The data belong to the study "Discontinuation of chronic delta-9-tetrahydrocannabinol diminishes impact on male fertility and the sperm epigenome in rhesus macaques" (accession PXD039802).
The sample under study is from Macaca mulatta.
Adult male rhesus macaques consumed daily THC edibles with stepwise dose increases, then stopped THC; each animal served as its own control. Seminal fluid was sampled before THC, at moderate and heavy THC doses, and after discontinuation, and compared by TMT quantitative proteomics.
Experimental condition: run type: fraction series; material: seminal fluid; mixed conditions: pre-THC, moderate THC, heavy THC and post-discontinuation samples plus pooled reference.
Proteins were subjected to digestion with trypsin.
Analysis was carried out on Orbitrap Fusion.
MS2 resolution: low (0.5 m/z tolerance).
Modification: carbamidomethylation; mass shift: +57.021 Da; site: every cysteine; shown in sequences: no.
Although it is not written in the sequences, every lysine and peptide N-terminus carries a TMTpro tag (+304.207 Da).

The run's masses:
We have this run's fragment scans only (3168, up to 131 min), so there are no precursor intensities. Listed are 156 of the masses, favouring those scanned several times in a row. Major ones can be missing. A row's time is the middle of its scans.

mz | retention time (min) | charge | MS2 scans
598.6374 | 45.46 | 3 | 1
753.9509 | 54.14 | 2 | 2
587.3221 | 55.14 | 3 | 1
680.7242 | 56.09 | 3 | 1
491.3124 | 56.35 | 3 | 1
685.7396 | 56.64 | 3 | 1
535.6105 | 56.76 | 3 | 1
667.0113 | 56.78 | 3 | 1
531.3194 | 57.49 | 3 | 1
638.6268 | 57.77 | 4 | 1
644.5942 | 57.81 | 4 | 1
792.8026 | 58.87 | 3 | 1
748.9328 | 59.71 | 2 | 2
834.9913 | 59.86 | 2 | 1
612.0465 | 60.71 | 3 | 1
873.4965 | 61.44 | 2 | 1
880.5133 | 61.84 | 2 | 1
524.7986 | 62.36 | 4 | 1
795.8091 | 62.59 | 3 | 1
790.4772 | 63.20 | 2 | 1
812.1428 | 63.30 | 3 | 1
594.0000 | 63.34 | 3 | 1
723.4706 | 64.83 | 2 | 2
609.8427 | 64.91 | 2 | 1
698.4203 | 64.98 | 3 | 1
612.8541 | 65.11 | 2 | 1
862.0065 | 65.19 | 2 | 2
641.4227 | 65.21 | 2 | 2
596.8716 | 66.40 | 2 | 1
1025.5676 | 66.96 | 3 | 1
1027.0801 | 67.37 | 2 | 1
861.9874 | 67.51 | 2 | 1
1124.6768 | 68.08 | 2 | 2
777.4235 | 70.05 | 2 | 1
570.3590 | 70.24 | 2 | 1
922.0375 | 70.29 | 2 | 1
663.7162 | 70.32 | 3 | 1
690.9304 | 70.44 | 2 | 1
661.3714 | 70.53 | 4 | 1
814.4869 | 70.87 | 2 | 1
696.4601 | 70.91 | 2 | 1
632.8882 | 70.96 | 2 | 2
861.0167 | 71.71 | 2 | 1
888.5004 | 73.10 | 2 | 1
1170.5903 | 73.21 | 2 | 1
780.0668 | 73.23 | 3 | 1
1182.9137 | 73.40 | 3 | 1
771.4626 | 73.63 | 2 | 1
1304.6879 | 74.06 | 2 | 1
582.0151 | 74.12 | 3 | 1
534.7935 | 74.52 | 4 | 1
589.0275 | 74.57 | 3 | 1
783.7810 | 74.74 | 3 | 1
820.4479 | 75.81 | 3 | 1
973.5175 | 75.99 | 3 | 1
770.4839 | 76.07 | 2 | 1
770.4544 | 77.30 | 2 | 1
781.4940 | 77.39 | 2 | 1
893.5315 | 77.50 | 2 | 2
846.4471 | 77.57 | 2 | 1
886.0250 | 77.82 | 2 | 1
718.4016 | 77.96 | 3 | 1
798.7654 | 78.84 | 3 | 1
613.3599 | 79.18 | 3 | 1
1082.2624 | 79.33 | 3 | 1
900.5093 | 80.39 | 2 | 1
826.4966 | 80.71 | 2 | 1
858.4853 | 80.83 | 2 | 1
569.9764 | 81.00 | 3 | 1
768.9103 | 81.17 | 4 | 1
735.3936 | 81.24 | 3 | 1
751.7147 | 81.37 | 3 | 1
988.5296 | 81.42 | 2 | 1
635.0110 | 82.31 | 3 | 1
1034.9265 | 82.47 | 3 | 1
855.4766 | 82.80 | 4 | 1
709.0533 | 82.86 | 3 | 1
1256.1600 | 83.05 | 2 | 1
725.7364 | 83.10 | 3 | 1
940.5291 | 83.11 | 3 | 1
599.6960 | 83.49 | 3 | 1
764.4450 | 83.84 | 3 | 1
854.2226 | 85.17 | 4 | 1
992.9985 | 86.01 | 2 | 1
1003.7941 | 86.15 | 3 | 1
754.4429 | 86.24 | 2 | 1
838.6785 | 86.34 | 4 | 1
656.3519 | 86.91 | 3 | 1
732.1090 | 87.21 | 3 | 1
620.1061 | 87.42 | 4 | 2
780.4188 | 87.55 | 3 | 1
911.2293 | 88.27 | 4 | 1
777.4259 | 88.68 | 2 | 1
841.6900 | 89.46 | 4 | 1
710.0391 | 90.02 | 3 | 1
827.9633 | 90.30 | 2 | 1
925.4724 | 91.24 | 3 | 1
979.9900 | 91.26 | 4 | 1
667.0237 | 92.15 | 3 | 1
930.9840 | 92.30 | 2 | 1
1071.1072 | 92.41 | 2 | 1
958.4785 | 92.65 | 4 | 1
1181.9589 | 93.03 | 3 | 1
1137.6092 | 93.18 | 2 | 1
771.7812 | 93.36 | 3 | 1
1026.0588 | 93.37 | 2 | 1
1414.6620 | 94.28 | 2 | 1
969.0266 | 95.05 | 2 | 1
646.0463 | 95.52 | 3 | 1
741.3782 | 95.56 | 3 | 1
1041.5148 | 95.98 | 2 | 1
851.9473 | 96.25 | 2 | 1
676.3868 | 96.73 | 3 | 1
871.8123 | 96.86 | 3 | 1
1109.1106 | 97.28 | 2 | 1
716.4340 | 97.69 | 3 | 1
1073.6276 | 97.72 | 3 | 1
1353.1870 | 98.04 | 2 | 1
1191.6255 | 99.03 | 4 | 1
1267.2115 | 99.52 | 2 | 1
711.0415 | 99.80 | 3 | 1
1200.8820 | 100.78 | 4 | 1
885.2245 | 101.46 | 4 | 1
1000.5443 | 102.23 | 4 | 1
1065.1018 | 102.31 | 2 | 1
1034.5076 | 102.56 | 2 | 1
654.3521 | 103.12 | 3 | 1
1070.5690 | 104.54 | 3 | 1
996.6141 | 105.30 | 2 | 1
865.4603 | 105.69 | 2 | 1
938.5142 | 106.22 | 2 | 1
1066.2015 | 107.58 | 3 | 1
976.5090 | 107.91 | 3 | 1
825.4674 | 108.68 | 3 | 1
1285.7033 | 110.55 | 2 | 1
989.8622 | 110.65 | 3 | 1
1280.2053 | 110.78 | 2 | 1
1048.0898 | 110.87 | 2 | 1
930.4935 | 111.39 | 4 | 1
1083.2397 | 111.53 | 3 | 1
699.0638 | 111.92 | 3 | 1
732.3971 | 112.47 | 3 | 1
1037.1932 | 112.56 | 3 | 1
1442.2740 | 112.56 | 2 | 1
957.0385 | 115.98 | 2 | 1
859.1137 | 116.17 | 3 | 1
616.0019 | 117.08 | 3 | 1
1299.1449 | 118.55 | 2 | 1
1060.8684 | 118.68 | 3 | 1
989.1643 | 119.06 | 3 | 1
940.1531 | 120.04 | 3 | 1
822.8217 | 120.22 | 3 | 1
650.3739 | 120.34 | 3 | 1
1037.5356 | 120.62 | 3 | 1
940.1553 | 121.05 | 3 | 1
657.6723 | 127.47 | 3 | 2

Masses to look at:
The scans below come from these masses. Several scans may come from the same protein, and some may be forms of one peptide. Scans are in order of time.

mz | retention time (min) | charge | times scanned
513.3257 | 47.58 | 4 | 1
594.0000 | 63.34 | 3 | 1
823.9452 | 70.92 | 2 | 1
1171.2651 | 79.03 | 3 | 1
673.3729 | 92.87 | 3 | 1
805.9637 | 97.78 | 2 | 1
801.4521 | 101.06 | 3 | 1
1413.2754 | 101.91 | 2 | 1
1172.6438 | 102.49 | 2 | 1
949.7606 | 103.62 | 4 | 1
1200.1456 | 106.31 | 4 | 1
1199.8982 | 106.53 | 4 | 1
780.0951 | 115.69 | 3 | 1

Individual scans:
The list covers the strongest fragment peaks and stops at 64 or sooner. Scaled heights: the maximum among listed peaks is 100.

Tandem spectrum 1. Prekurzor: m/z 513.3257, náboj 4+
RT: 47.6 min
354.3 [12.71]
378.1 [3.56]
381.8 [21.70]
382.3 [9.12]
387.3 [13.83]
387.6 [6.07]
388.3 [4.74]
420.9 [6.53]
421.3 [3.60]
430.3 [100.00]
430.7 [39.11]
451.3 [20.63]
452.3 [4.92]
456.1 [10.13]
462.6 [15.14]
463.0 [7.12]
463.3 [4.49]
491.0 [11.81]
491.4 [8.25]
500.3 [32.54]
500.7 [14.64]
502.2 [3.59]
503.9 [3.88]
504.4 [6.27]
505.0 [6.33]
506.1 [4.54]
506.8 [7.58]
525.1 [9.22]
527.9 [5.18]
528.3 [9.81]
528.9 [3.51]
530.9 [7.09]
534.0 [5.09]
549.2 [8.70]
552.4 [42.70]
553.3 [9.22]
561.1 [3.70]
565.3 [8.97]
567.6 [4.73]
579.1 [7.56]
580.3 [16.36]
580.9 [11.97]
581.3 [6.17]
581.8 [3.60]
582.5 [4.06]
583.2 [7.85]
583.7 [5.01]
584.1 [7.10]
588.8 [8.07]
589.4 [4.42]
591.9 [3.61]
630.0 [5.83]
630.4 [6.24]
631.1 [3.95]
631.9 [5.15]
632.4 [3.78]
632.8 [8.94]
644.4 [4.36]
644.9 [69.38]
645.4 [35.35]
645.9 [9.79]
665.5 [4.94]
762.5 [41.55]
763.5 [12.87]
Match: SVHKVEPITK
Assignment confidence: 0.99
Not ruled out: -
From: Proteasome subunit alpha type (PSMA2, A0A1D5QZ56)
Interpreted peaks: 430.3 (b6+++), 451.3 (y1), 452.3 (y1 M+1), 463.3 (a2), 491.4 (b2), 500.3 (b8+++), 552.4 (y2), 553.3 (y2 M+1), 580.3 (b5++), 644.9 (b6++), 665.5 (y3), 762.5 (y4), 763.5 (y4 M+1)

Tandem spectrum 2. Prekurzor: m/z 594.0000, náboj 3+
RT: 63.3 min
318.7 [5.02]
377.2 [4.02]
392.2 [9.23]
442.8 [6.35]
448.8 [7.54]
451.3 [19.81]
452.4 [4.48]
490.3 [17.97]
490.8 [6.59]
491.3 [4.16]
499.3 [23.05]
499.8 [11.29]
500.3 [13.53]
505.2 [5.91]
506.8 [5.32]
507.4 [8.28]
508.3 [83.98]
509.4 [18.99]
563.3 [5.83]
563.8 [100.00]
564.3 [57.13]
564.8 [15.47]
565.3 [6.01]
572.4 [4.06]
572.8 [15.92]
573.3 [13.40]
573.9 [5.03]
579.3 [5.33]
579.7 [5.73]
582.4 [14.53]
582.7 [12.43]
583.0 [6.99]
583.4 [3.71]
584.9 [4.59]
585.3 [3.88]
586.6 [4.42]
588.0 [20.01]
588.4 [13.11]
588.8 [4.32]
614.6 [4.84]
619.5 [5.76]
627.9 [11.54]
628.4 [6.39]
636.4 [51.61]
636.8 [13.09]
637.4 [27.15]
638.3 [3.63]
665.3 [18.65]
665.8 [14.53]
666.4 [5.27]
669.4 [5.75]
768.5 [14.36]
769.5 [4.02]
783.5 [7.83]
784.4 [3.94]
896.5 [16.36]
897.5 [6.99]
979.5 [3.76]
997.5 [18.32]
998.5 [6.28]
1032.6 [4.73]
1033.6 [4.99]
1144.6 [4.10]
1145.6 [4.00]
Match: SNYVGATFQGK
Assignment confidence: 0.99
Not ruled out: -
From: Disintegrin and metalloproteinase domain-containing protein 2 (ADAM2, F7HJK0)
Interpreted peaks: 318.7 (y3++), 392.2 (b1), 442.8 (y5++), 448.8 (b6++), 451.3 (y1), 452.4 (y1 M+1), 490.3 (y2-H2O or b7-H2O++), 499.3 (b7++), 506.8 (y7++), 508.3 (y2), 509.4 (y2 M+1), 563.8 (b8-H2O++), 572.8 (b8++), 588.0 (precursor-H2O+++), 627.9 (b9-H2O++), 636.4 (y3), 636.8 (b9++), 665.3 (b10++), 669.4 (b3), 768.5 (b4), 769.5 (b4 M+1), 783.5 (y4), 784.4 (y4 M+1), 896.5 (b6), 897.5 (b6 M+1), 979.5 (b7-H2O), 997.5 (b7), 998.5 (b7 M+1), 1144.6 (b8)

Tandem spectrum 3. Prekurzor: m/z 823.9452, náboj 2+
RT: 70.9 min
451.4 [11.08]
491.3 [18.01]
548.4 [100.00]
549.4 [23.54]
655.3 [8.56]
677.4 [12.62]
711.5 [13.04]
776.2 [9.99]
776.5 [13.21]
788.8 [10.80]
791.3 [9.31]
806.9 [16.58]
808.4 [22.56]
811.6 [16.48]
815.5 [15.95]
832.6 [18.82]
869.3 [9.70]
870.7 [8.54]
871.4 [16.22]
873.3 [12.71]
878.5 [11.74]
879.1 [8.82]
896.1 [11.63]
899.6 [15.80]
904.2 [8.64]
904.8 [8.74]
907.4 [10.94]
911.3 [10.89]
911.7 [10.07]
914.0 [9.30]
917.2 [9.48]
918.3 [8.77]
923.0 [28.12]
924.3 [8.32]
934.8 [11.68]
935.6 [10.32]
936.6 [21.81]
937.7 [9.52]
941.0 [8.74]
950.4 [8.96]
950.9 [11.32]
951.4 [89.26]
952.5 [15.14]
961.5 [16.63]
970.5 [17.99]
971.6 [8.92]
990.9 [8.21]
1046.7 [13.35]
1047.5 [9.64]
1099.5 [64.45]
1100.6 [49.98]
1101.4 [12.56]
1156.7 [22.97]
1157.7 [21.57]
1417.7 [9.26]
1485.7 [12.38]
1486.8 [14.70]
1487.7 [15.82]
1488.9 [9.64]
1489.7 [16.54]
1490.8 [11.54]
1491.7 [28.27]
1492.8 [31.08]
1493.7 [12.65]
Match: WGYCVEPK
Assignment confidence: 0.99
Not ruled out: -
From: Coagulation factor XII (F12, F7FY72)
Interpreted peaks: 451.4 (y1), 491.3 (b1), 548.4 (y2 or b2), 677.4 (y3), 711.5 (b3), 776.5 (y4), 871.4 (b4), 936.6 (y5), 937.7 (y5 M+1), 970.5 (b5), 971.6 (b5 M+1), 1099.5 (y6 or b6), 1156.7 (y7)

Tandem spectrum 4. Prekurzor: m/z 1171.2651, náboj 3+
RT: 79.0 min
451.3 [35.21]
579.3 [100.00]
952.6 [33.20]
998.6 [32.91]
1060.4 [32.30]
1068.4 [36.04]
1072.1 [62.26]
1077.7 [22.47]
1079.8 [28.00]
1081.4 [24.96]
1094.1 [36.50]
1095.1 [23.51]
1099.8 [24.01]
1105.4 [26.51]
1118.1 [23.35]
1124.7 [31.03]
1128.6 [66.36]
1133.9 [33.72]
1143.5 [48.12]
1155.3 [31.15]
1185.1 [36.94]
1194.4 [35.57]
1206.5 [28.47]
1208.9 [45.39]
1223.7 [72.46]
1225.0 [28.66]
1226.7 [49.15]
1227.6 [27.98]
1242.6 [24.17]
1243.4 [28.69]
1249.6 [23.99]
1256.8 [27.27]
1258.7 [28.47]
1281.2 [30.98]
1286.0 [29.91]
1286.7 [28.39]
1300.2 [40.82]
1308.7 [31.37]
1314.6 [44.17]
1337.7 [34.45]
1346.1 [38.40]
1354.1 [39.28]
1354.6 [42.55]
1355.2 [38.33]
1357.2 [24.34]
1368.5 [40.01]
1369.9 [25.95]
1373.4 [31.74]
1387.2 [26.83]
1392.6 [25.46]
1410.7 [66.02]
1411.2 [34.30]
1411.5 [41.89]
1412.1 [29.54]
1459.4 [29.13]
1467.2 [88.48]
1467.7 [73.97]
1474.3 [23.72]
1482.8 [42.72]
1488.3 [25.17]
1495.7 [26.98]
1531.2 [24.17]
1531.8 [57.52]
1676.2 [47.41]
Match: AKLEAGEECDCGTQQNCFLLGAK
Assignment confidence: 0.90
Not ruled out: -
From: Disintegrin and metalloproteinase domain-containing protein 2 (ADAM2, F7HJK0)
Interpreted peaks: 451.3 (y1), 579.3 (y3), 952.6 (y6), 1079.8 (b14++), 1143.5 (b15++), 1226.7 (y8), 1227.6 (y8 M+1), 1354.1 (b18++), 1354.6 (y9), 1410.7 (b19++), 1467.2 (b20++), 1482.8 (y10), 1495.7 (b21++), 1531.2 (b22++)

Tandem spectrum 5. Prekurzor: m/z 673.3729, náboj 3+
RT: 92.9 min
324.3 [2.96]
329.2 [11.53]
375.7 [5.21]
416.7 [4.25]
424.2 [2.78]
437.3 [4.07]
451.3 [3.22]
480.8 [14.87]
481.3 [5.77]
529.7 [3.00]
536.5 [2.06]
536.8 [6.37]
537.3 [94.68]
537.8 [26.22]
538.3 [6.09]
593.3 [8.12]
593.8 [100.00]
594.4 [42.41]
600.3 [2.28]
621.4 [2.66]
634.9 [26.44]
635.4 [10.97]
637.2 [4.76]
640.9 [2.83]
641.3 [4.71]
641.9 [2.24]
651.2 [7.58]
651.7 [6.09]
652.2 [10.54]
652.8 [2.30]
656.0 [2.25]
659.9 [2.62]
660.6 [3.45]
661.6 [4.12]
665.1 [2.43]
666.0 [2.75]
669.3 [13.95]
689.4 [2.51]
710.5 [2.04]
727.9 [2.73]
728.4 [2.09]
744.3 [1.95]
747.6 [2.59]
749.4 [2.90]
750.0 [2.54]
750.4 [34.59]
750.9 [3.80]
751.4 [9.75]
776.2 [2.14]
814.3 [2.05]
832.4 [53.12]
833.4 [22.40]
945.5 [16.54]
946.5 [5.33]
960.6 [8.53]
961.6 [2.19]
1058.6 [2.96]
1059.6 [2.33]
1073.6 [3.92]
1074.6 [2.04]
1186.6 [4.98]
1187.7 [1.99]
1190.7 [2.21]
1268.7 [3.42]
Match: not identified

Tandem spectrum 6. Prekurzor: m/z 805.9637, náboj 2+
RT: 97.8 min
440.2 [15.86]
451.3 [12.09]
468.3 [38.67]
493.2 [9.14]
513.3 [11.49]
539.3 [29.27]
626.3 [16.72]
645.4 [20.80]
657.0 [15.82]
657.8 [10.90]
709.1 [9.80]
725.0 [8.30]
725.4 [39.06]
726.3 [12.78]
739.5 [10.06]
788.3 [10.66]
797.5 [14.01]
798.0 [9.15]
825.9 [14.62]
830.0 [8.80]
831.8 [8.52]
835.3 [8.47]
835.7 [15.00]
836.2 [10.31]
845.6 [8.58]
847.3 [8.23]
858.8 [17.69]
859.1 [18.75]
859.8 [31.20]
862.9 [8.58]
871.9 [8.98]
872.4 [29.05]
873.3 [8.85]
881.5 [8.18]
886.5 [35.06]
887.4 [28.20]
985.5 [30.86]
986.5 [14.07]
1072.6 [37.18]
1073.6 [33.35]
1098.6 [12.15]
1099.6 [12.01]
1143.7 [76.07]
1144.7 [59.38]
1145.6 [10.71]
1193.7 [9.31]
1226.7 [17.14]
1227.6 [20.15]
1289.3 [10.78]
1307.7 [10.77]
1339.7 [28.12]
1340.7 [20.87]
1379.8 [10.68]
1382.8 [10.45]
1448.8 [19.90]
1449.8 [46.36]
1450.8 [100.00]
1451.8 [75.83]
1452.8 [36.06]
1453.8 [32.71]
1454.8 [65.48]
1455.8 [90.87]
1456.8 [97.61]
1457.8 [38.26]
Match: YAGEFLLQIPR
Assignment confidence: 0.99
Not ruled out: -
From: Disintegrin and metalloproteinase domain-containing protein 2 (ADAM2, F7HJK0)
Interpreted peaks: 440.2 (a1), 468.3 (b1), 513.3 (y4), 539.3 (b2), 626.3 (y5), 725.4 (b4), 726.3 (b4 M+1), 739.5 (y6), 872.4 (b5), 873.3 (b5 M+1), 886.5 (y7), 985.5 (b6), 986.5 (b6 M+1), 1072.6 (y9), 1098.6 (b7), 1143.7 (y10), 1144.7 (y10 M+1), 1226.7 (b8), 1339.7 (b9), 1340.7 (b9 M+1)

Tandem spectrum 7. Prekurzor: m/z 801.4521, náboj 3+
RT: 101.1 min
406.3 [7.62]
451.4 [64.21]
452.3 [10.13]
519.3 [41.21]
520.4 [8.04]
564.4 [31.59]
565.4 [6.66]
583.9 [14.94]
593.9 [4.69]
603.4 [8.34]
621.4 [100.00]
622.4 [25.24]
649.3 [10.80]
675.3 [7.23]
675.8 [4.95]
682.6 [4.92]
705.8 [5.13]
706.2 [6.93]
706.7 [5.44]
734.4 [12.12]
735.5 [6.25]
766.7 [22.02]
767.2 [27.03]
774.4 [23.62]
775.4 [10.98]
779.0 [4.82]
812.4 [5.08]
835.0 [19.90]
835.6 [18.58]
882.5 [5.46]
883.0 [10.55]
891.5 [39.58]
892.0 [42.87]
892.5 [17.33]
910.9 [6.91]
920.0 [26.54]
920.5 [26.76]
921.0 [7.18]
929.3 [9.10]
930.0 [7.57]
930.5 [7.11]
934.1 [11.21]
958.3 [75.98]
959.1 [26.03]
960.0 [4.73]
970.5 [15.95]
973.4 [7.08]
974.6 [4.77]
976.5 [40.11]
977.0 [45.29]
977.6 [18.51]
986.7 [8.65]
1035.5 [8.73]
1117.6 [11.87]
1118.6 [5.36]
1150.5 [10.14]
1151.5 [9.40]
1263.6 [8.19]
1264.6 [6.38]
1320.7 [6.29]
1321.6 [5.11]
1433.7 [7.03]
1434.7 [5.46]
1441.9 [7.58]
Match: TLPGTPVFSYGDEIGLK
Assignment confidence: 0.99
Not ruled out: -
From: Amino acid transporter heavy chain SLC3A2 (EGK_06090, G7NCR8)
Interpreted peaks: 406.3 (b1), 451.4 (y1), 452.3 (y1 M+1), 519.3 (b2), 520.4 (b2 M+1), 564.4 (y2), 565.4 (y2 M+1), 593.9 (b9-H2O++), 621.4 (y3), 622.4 (y3 M+1), 675.3 (b10-H2O++), 734.4 (y4), 735.5 (y4 M+1), 766.7 (y11++), 774.4 (b5), 775.4 (b5 M+1), 835.0 (b13++), 882.5 (b14-H2O++), 891.5 (b14++), 910.9 (b15-H2O++), 920.5 (b15++), 970.5 (b7), 976.5 (b16++), 1035.5 (y7), 1117.6 (b8), 1118.6 (b8 M+1)

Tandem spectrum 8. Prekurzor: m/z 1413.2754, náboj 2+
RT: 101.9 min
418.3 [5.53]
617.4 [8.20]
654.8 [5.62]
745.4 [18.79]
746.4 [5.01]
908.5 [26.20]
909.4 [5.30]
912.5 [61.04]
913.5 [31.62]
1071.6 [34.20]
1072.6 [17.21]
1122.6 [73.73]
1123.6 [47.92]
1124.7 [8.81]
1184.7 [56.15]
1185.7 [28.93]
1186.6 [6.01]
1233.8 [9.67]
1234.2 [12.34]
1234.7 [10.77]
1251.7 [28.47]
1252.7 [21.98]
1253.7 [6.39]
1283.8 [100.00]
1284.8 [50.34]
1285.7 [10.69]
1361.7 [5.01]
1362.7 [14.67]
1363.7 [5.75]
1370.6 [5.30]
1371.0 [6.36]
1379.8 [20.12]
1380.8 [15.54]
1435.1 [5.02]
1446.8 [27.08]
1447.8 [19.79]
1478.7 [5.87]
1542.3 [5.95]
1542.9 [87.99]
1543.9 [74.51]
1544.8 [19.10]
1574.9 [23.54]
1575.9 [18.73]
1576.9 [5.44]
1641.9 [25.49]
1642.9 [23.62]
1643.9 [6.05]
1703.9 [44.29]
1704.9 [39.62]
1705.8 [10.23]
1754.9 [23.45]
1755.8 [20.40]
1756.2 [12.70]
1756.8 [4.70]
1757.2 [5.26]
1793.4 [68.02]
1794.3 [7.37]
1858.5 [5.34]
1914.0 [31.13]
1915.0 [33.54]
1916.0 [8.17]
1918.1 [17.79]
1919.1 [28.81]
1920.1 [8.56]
Match: LAQQYYLVYQEPIPTAQLVQR
Assignment confidence: 0.99
Not ruled out: -
From: Proteasome subunit alpha type (PSMA2, A0A1D5QZ56)
Interpreted peaks: 418.3 (b1), 617.4 (b3), 745.4 (b4), 746.4 (b4 M+1), 908.5 (b5), 909.4 (b5 M+1), 912.5 (y8), 913.5 (y8 M+1), 1071.6 (b6), 1072.6 (b6 M+1), 1122.6 (y10), 1123.6 (y10 M+1), 1184.7 (b7), 1185.7 (b7 M+1), 1233.8 (y11-H2O), 1234.7 (y11-NH3), 1251.7 (y11), 1252.7 (y11 M+1), 1283.8 (b8), 1284.8 (b8 M+1), 1361.7 (y12-H2O), 1362.7 (y12-NH3), 1363.7 (y12-NH3 M+1), 1379.8 (y12), 1380.8 (y12 M+1), 1446.8 (b9), 1447.8 (b9 M+1), 1542.9 (y13), 1543.9 (y13 M+1), 1574.9 (b10), 1575.9 (b10 M+1), 1641.9 (y14), 1642.9 (y14 M+1), 1703.9 (b11), 1704.9 (b11 M+1), 1754.9 (y15), 1755.8 (y15 M+1), 1914.0 (b13), 1915.0 (b13 M+1), 1918.1 (y16)

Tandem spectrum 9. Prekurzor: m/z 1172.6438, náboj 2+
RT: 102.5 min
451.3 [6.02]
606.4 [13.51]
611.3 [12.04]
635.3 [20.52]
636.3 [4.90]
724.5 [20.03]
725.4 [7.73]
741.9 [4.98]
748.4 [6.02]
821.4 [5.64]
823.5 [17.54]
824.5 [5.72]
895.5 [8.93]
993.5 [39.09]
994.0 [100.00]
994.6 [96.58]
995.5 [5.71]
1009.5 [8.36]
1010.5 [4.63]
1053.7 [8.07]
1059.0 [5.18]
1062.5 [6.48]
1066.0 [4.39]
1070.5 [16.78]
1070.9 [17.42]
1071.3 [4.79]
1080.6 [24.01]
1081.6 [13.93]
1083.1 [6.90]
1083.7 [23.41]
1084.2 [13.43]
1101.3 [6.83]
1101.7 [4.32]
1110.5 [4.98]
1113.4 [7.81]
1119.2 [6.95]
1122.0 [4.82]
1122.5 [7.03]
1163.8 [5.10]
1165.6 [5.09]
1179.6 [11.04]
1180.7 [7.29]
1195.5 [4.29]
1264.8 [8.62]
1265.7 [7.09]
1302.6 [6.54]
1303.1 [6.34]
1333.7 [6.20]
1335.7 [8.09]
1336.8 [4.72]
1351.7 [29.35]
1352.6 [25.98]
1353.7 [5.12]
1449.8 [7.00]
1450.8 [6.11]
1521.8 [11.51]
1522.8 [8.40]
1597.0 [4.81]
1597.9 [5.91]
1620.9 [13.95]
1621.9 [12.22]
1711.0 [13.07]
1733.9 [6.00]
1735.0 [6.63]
Match: TNDLFNAVGDGIVLCK
Assignment confidence: 0.99
Not ruled out: -
From: Lymphocyte cytosolic protein 1 (LCP1, F7HQU5)
Interpreted peaks: 451.3 (y1), 611.3 (y2), 635.3 (b3), 636.3 (b3 M+1), 724.5 (y3), 748.4 (b4), 823.5 (y4), 824.5 (y4 M+1), 895.5 (b5), 993.5 (y6), 1009.5 (b6), 1010.5 (b6 M+1), 1062.5 (b7-H2O), 1080.6 (b7), 1081.6 (b7 M+1), 1163.8 (precursor-H2O++), 1165.6 (y8), 1179.6 (b8), 1180.7 (b8 M+1), 1264.8 (y9), 1265.7 (y9 M+1), 1333.7 (b10-H2O), 1335.7 (y10), 1336.8 (y10 M+1), 1351.7 (b10), 1352.6 (b10 M+1), 1449.8 (y11), 1450.8 (y11 M+1), 1521.8 (b12), 1522.8 (b12 M+1), 1597.0 (y12), 1597.9 (y12 M+1), 1620.9 (b13), 1621.9 (b13 M+1), 1733.9 (b14), 1735.0 (b14 M+1)

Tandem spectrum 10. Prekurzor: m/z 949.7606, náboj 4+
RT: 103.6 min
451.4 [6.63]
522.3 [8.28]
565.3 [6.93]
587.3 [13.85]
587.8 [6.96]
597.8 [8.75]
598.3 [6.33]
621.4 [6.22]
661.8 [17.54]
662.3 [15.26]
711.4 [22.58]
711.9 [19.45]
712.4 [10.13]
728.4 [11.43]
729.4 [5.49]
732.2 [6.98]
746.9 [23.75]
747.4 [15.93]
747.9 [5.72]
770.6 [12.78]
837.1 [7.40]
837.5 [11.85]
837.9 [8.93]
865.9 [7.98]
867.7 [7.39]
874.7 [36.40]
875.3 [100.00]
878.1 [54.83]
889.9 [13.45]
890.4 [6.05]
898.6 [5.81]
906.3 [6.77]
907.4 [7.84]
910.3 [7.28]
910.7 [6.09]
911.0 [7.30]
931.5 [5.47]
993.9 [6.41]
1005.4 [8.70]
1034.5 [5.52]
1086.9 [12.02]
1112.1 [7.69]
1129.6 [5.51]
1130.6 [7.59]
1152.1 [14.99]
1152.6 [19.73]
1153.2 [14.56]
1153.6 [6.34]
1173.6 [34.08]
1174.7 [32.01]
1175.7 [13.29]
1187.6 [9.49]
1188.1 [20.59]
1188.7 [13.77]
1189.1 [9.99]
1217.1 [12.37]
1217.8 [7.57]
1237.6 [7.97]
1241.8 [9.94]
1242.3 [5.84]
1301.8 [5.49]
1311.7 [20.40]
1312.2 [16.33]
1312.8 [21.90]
Match: AYYHLLEQVAPKGDEEGIPAVVIDM(ox)SGLR via the M+1 peak
Assignment confidence: 0.85
Not ruled out: -
From: Lymphocyte cytosolic protein 1 (LCP1, F7HQU5)
Interpreted peaks: 587.3 (y11++), 597.8 (b7++), 661.8 (b8++), 711.4 (b9++), 746.9 (b10++), 837.5 (b17+++), 874.7 (b18+++), 906.3 (y8), 1005.4 (y9), 1152.1 (y19++), 1173.6 (y11), 1188.1 (y20++), 1311.7 (b18++)

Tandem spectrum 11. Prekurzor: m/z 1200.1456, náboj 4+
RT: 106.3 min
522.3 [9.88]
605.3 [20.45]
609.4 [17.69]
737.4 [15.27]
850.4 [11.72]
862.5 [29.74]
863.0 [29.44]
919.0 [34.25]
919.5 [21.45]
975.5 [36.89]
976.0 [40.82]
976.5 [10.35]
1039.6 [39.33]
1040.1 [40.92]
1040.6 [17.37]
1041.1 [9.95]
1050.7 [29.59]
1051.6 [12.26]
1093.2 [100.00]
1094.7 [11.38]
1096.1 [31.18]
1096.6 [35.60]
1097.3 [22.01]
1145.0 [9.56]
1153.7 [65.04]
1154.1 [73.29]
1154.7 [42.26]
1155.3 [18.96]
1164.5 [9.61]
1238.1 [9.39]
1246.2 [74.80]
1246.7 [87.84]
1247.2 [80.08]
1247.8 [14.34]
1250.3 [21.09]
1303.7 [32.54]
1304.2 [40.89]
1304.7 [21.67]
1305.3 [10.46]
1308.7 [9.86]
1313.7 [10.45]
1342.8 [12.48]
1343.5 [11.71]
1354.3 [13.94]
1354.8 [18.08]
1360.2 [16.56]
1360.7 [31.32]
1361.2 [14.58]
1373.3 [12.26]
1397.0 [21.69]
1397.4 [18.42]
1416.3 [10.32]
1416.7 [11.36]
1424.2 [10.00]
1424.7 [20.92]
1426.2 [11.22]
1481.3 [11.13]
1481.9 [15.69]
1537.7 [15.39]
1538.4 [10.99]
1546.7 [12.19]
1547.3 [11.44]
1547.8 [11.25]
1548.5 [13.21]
Match: NQKDDVAQTDLLQIDPNFGSKEDFDSLLQSAK via the M+1 peak
Assignment confidence: 0.55
Not ruled out: NQKDDVAQTDLLQIDPN(deam)FGSKEDFDSLLQSAK (prob. 0.20); NQKDDVAQTDLLQ(deam)IDPNFGSKEDFDSLLQSAK (prob. 0.10)
From: Amino acid transporter heavy chain SLC3A2 (EGK_06090, G7NCR8)
Interpreted peaks for the leading candidate: 522.3 (y2), 605.3 (b5++), 609.4 (y3), 737.4 (y4), 850.4 (y5), 862.5 (b10++), 919.0 (b11++), 976.0 (b12++), 1039.6 (b13++), 1050.7 (y7), 1051.6 (y7 M+1), 1094.7 (b4), 1096.1 (b14++), 1153.7 (b15++), 1246.7 (y17++), 1303.7 (y18++), 1308.7 (b6), 1354.3 (b28+++), 1360.7 (y19++), 1424.7 (y20++), 1481.3 (y21++), 1537.7 (y22++)

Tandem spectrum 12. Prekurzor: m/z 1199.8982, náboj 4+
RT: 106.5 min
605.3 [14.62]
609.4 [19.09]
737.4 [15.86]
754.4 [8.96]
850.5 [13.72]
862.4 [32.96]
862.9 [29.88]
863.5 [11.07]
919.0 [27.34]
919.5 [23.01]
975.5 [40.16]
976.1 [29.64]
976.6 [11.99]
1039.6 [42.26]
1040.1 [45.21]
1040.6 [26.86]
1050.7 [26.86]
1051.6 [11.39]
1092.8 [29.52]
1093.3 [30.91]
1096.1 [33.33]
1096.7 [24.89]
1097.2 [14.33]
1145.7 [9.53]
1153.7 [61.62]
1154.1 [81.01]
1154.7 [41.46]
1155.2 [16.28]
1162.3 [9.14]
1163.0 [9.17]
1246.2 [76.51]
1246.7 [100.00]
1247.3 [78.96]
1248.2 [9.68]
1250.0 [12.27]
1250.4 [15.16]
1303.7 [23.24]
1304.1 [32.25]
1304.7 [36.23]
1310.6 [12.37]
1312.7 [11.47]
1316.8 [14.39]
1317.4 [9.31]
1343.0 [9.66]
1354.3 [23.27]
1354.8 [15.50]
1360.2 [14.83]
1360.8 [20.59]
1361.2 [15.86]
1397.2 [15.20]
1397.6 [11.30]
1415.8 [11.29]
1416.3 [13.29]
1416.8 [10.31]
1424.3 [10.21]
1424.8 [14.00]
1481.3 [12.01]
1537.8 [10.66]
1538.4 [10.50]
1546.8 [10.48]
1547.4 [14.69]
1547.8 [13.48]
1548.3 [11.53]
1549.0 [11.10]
Match: NQKDDVAQTDLLQIDPNFGSKEDFDSLLQSAK
Assignment confidence: 0.90
Not ruled out: -
From: Amino acid transporter heavy chain SLC3A2 (EGK_06090, G7NCR8)
Interpreted peaks: 605.3 (b5++), 609.4 (y3), 737.4 (y4), 754.4 (b8++), 850.5 (y5), 862.4 (b10++), 919.0 (b11++), 975.5 (b12++), 1040.1 (b13++), 1050.7 (y7), 1051.6 (y7 M+1), 1096.1 (b14++), 1153.7 (b15++), 1246.2 (y17++), 1304.1 (y18++), 1312.7 (y9), 1354.3 (b28+++), 1360.2 (y19++), 1361.2 (b19++), 1424.3 (y20++), 1537.8 (y22++)

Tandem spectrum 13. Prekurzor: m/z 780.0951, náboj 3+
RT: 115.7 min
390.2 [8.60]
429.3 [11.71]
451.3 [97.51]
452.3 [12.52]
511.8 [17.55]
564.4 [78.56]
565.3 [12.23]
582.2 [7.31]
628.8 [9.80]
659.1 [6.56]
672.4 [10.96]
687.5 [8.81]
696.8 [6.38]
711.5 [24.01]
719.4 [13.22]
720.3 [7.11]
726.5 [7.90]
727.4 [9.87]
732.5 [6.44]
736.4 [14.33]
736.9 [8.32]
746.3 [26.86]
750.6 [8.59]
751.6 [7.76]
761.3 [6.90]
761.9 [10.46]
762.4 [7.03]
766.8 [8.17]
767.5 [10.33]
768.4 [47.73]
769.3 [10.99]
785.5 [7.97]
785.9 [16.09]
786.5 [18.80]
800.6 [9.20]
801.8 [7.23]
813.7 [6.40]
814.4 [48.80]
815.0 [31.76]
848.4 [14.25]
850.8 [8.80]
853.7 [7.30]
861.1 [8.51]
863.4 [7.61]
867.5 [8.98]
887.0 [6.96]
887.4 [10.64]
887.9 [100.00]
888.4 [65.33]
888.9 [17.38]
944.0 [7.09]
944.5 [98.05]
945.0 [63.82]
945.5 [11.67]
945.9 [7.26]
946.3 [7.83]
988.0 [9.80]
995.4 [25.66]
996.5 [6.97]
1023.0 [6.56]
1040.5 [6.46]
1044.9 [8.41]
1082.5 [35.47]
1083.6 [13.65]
Match: EWVEFSPYEVGFLK
Assignment confidence: 0.90
Not ruled out: -
From: Phospholipase A2 (EGK_17398, G7MWY4)
Interpreted peaks: 451.3 (y1), 452.3 (y1 M+1), 564.4 (y2), 565.3 (y2 M+1), 628.8 (y8++), 711.5 (y3), 719.4 (b3), 720.3 (b3 M+1), 727.4 (b9-H2O++), 736.4 (b9++), 768.4 (y4), 769.3 (y4 M+1), 785.9 (b10++), 814.4 (b11++), 848.4 (b4), 867.5 (y5), 887.9 (b12++), 944.0 (y13-H2O++), 944.5 (b13++), 995.4 (b5), 1082.5 (b6), 1083.6 (b6 M+1)

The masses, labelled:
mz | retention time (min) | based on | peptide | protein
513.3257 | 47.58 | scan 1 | SVHKVEPITK | PSMA2
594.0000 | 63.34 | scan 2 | SNYVGATFQGK | ADAM2
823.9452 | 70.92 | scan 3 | WGYCVEPK | F12
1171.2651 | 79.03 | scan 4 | AKLEAGEECDCGTQQNCFLLGAK | ADAM2
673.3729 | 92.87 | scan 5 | not assigned | -
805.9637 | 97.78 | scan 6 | YAGEFLLQIPR | ADAM2
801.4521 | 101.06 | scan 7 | TLPGTPVFSYGDEIGLK | Amino acid transporter heavy chain SLC3A2 (G7NCR8)
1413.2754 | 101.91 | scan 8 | LAQQYYLVYQEPIPTAQLVQR | PSMA2
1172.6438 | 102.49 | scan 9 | TNDLFNAVGDGIVLCK | LCP1
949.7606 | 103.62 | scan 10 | AYYHLLEQVAPKGDEEGIPAVVIDM(ox)SGLR via the M+1 peak | LCP1
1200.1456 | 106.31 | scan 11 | NQKDDVAQTDLLQIDPNFGSKEDFDSLLQSAK via the M+1 peak (modification uncertain) | Amino acid transporter heavy chain SLC3A2 (G7NCR8)
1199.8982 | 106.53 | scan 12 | NQKDDVAQTDLLQIDPNFGSKEDFDSLLQSAK | Amino acid transporter heavy chain SLC3A2 (G7NCR8)
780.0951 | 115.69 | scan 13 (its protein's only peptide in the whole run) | EWVEFSPYEVGFLK | Phospholipase A2 (G7MWY4) (rests on one peptide)

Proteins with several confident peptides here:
- Scans 1 and 8: 2 peptides of Proteasome subunit alpha type (PSMA2, A0A1D5QZ56). These scans cover residues 61-70 and 93-113 of its 234 residues.
- Scans 2, 4 and 6: 3 peptides of Disintegrin and metalloproteinase domain-containing protein 2 (ADAM2, F7HJK0). These scans cover residues 275-285, 390-412 and 549-559 of its 735 residues.
- Scans 7, 11 and 12: 2 peptides of Amino acid transporter heavy chain SLC3A2 (EGK_06090, G7NCR8). These scans cover residues 298-329 and 490-506 of its 661 residues.
- Scans 9 and 10: 2 peptides of Lymphocyte cytosolic protein 1 (LCP1, F7HQU5). These scans cover residues 150-165 and 307-335 of its 636 residues.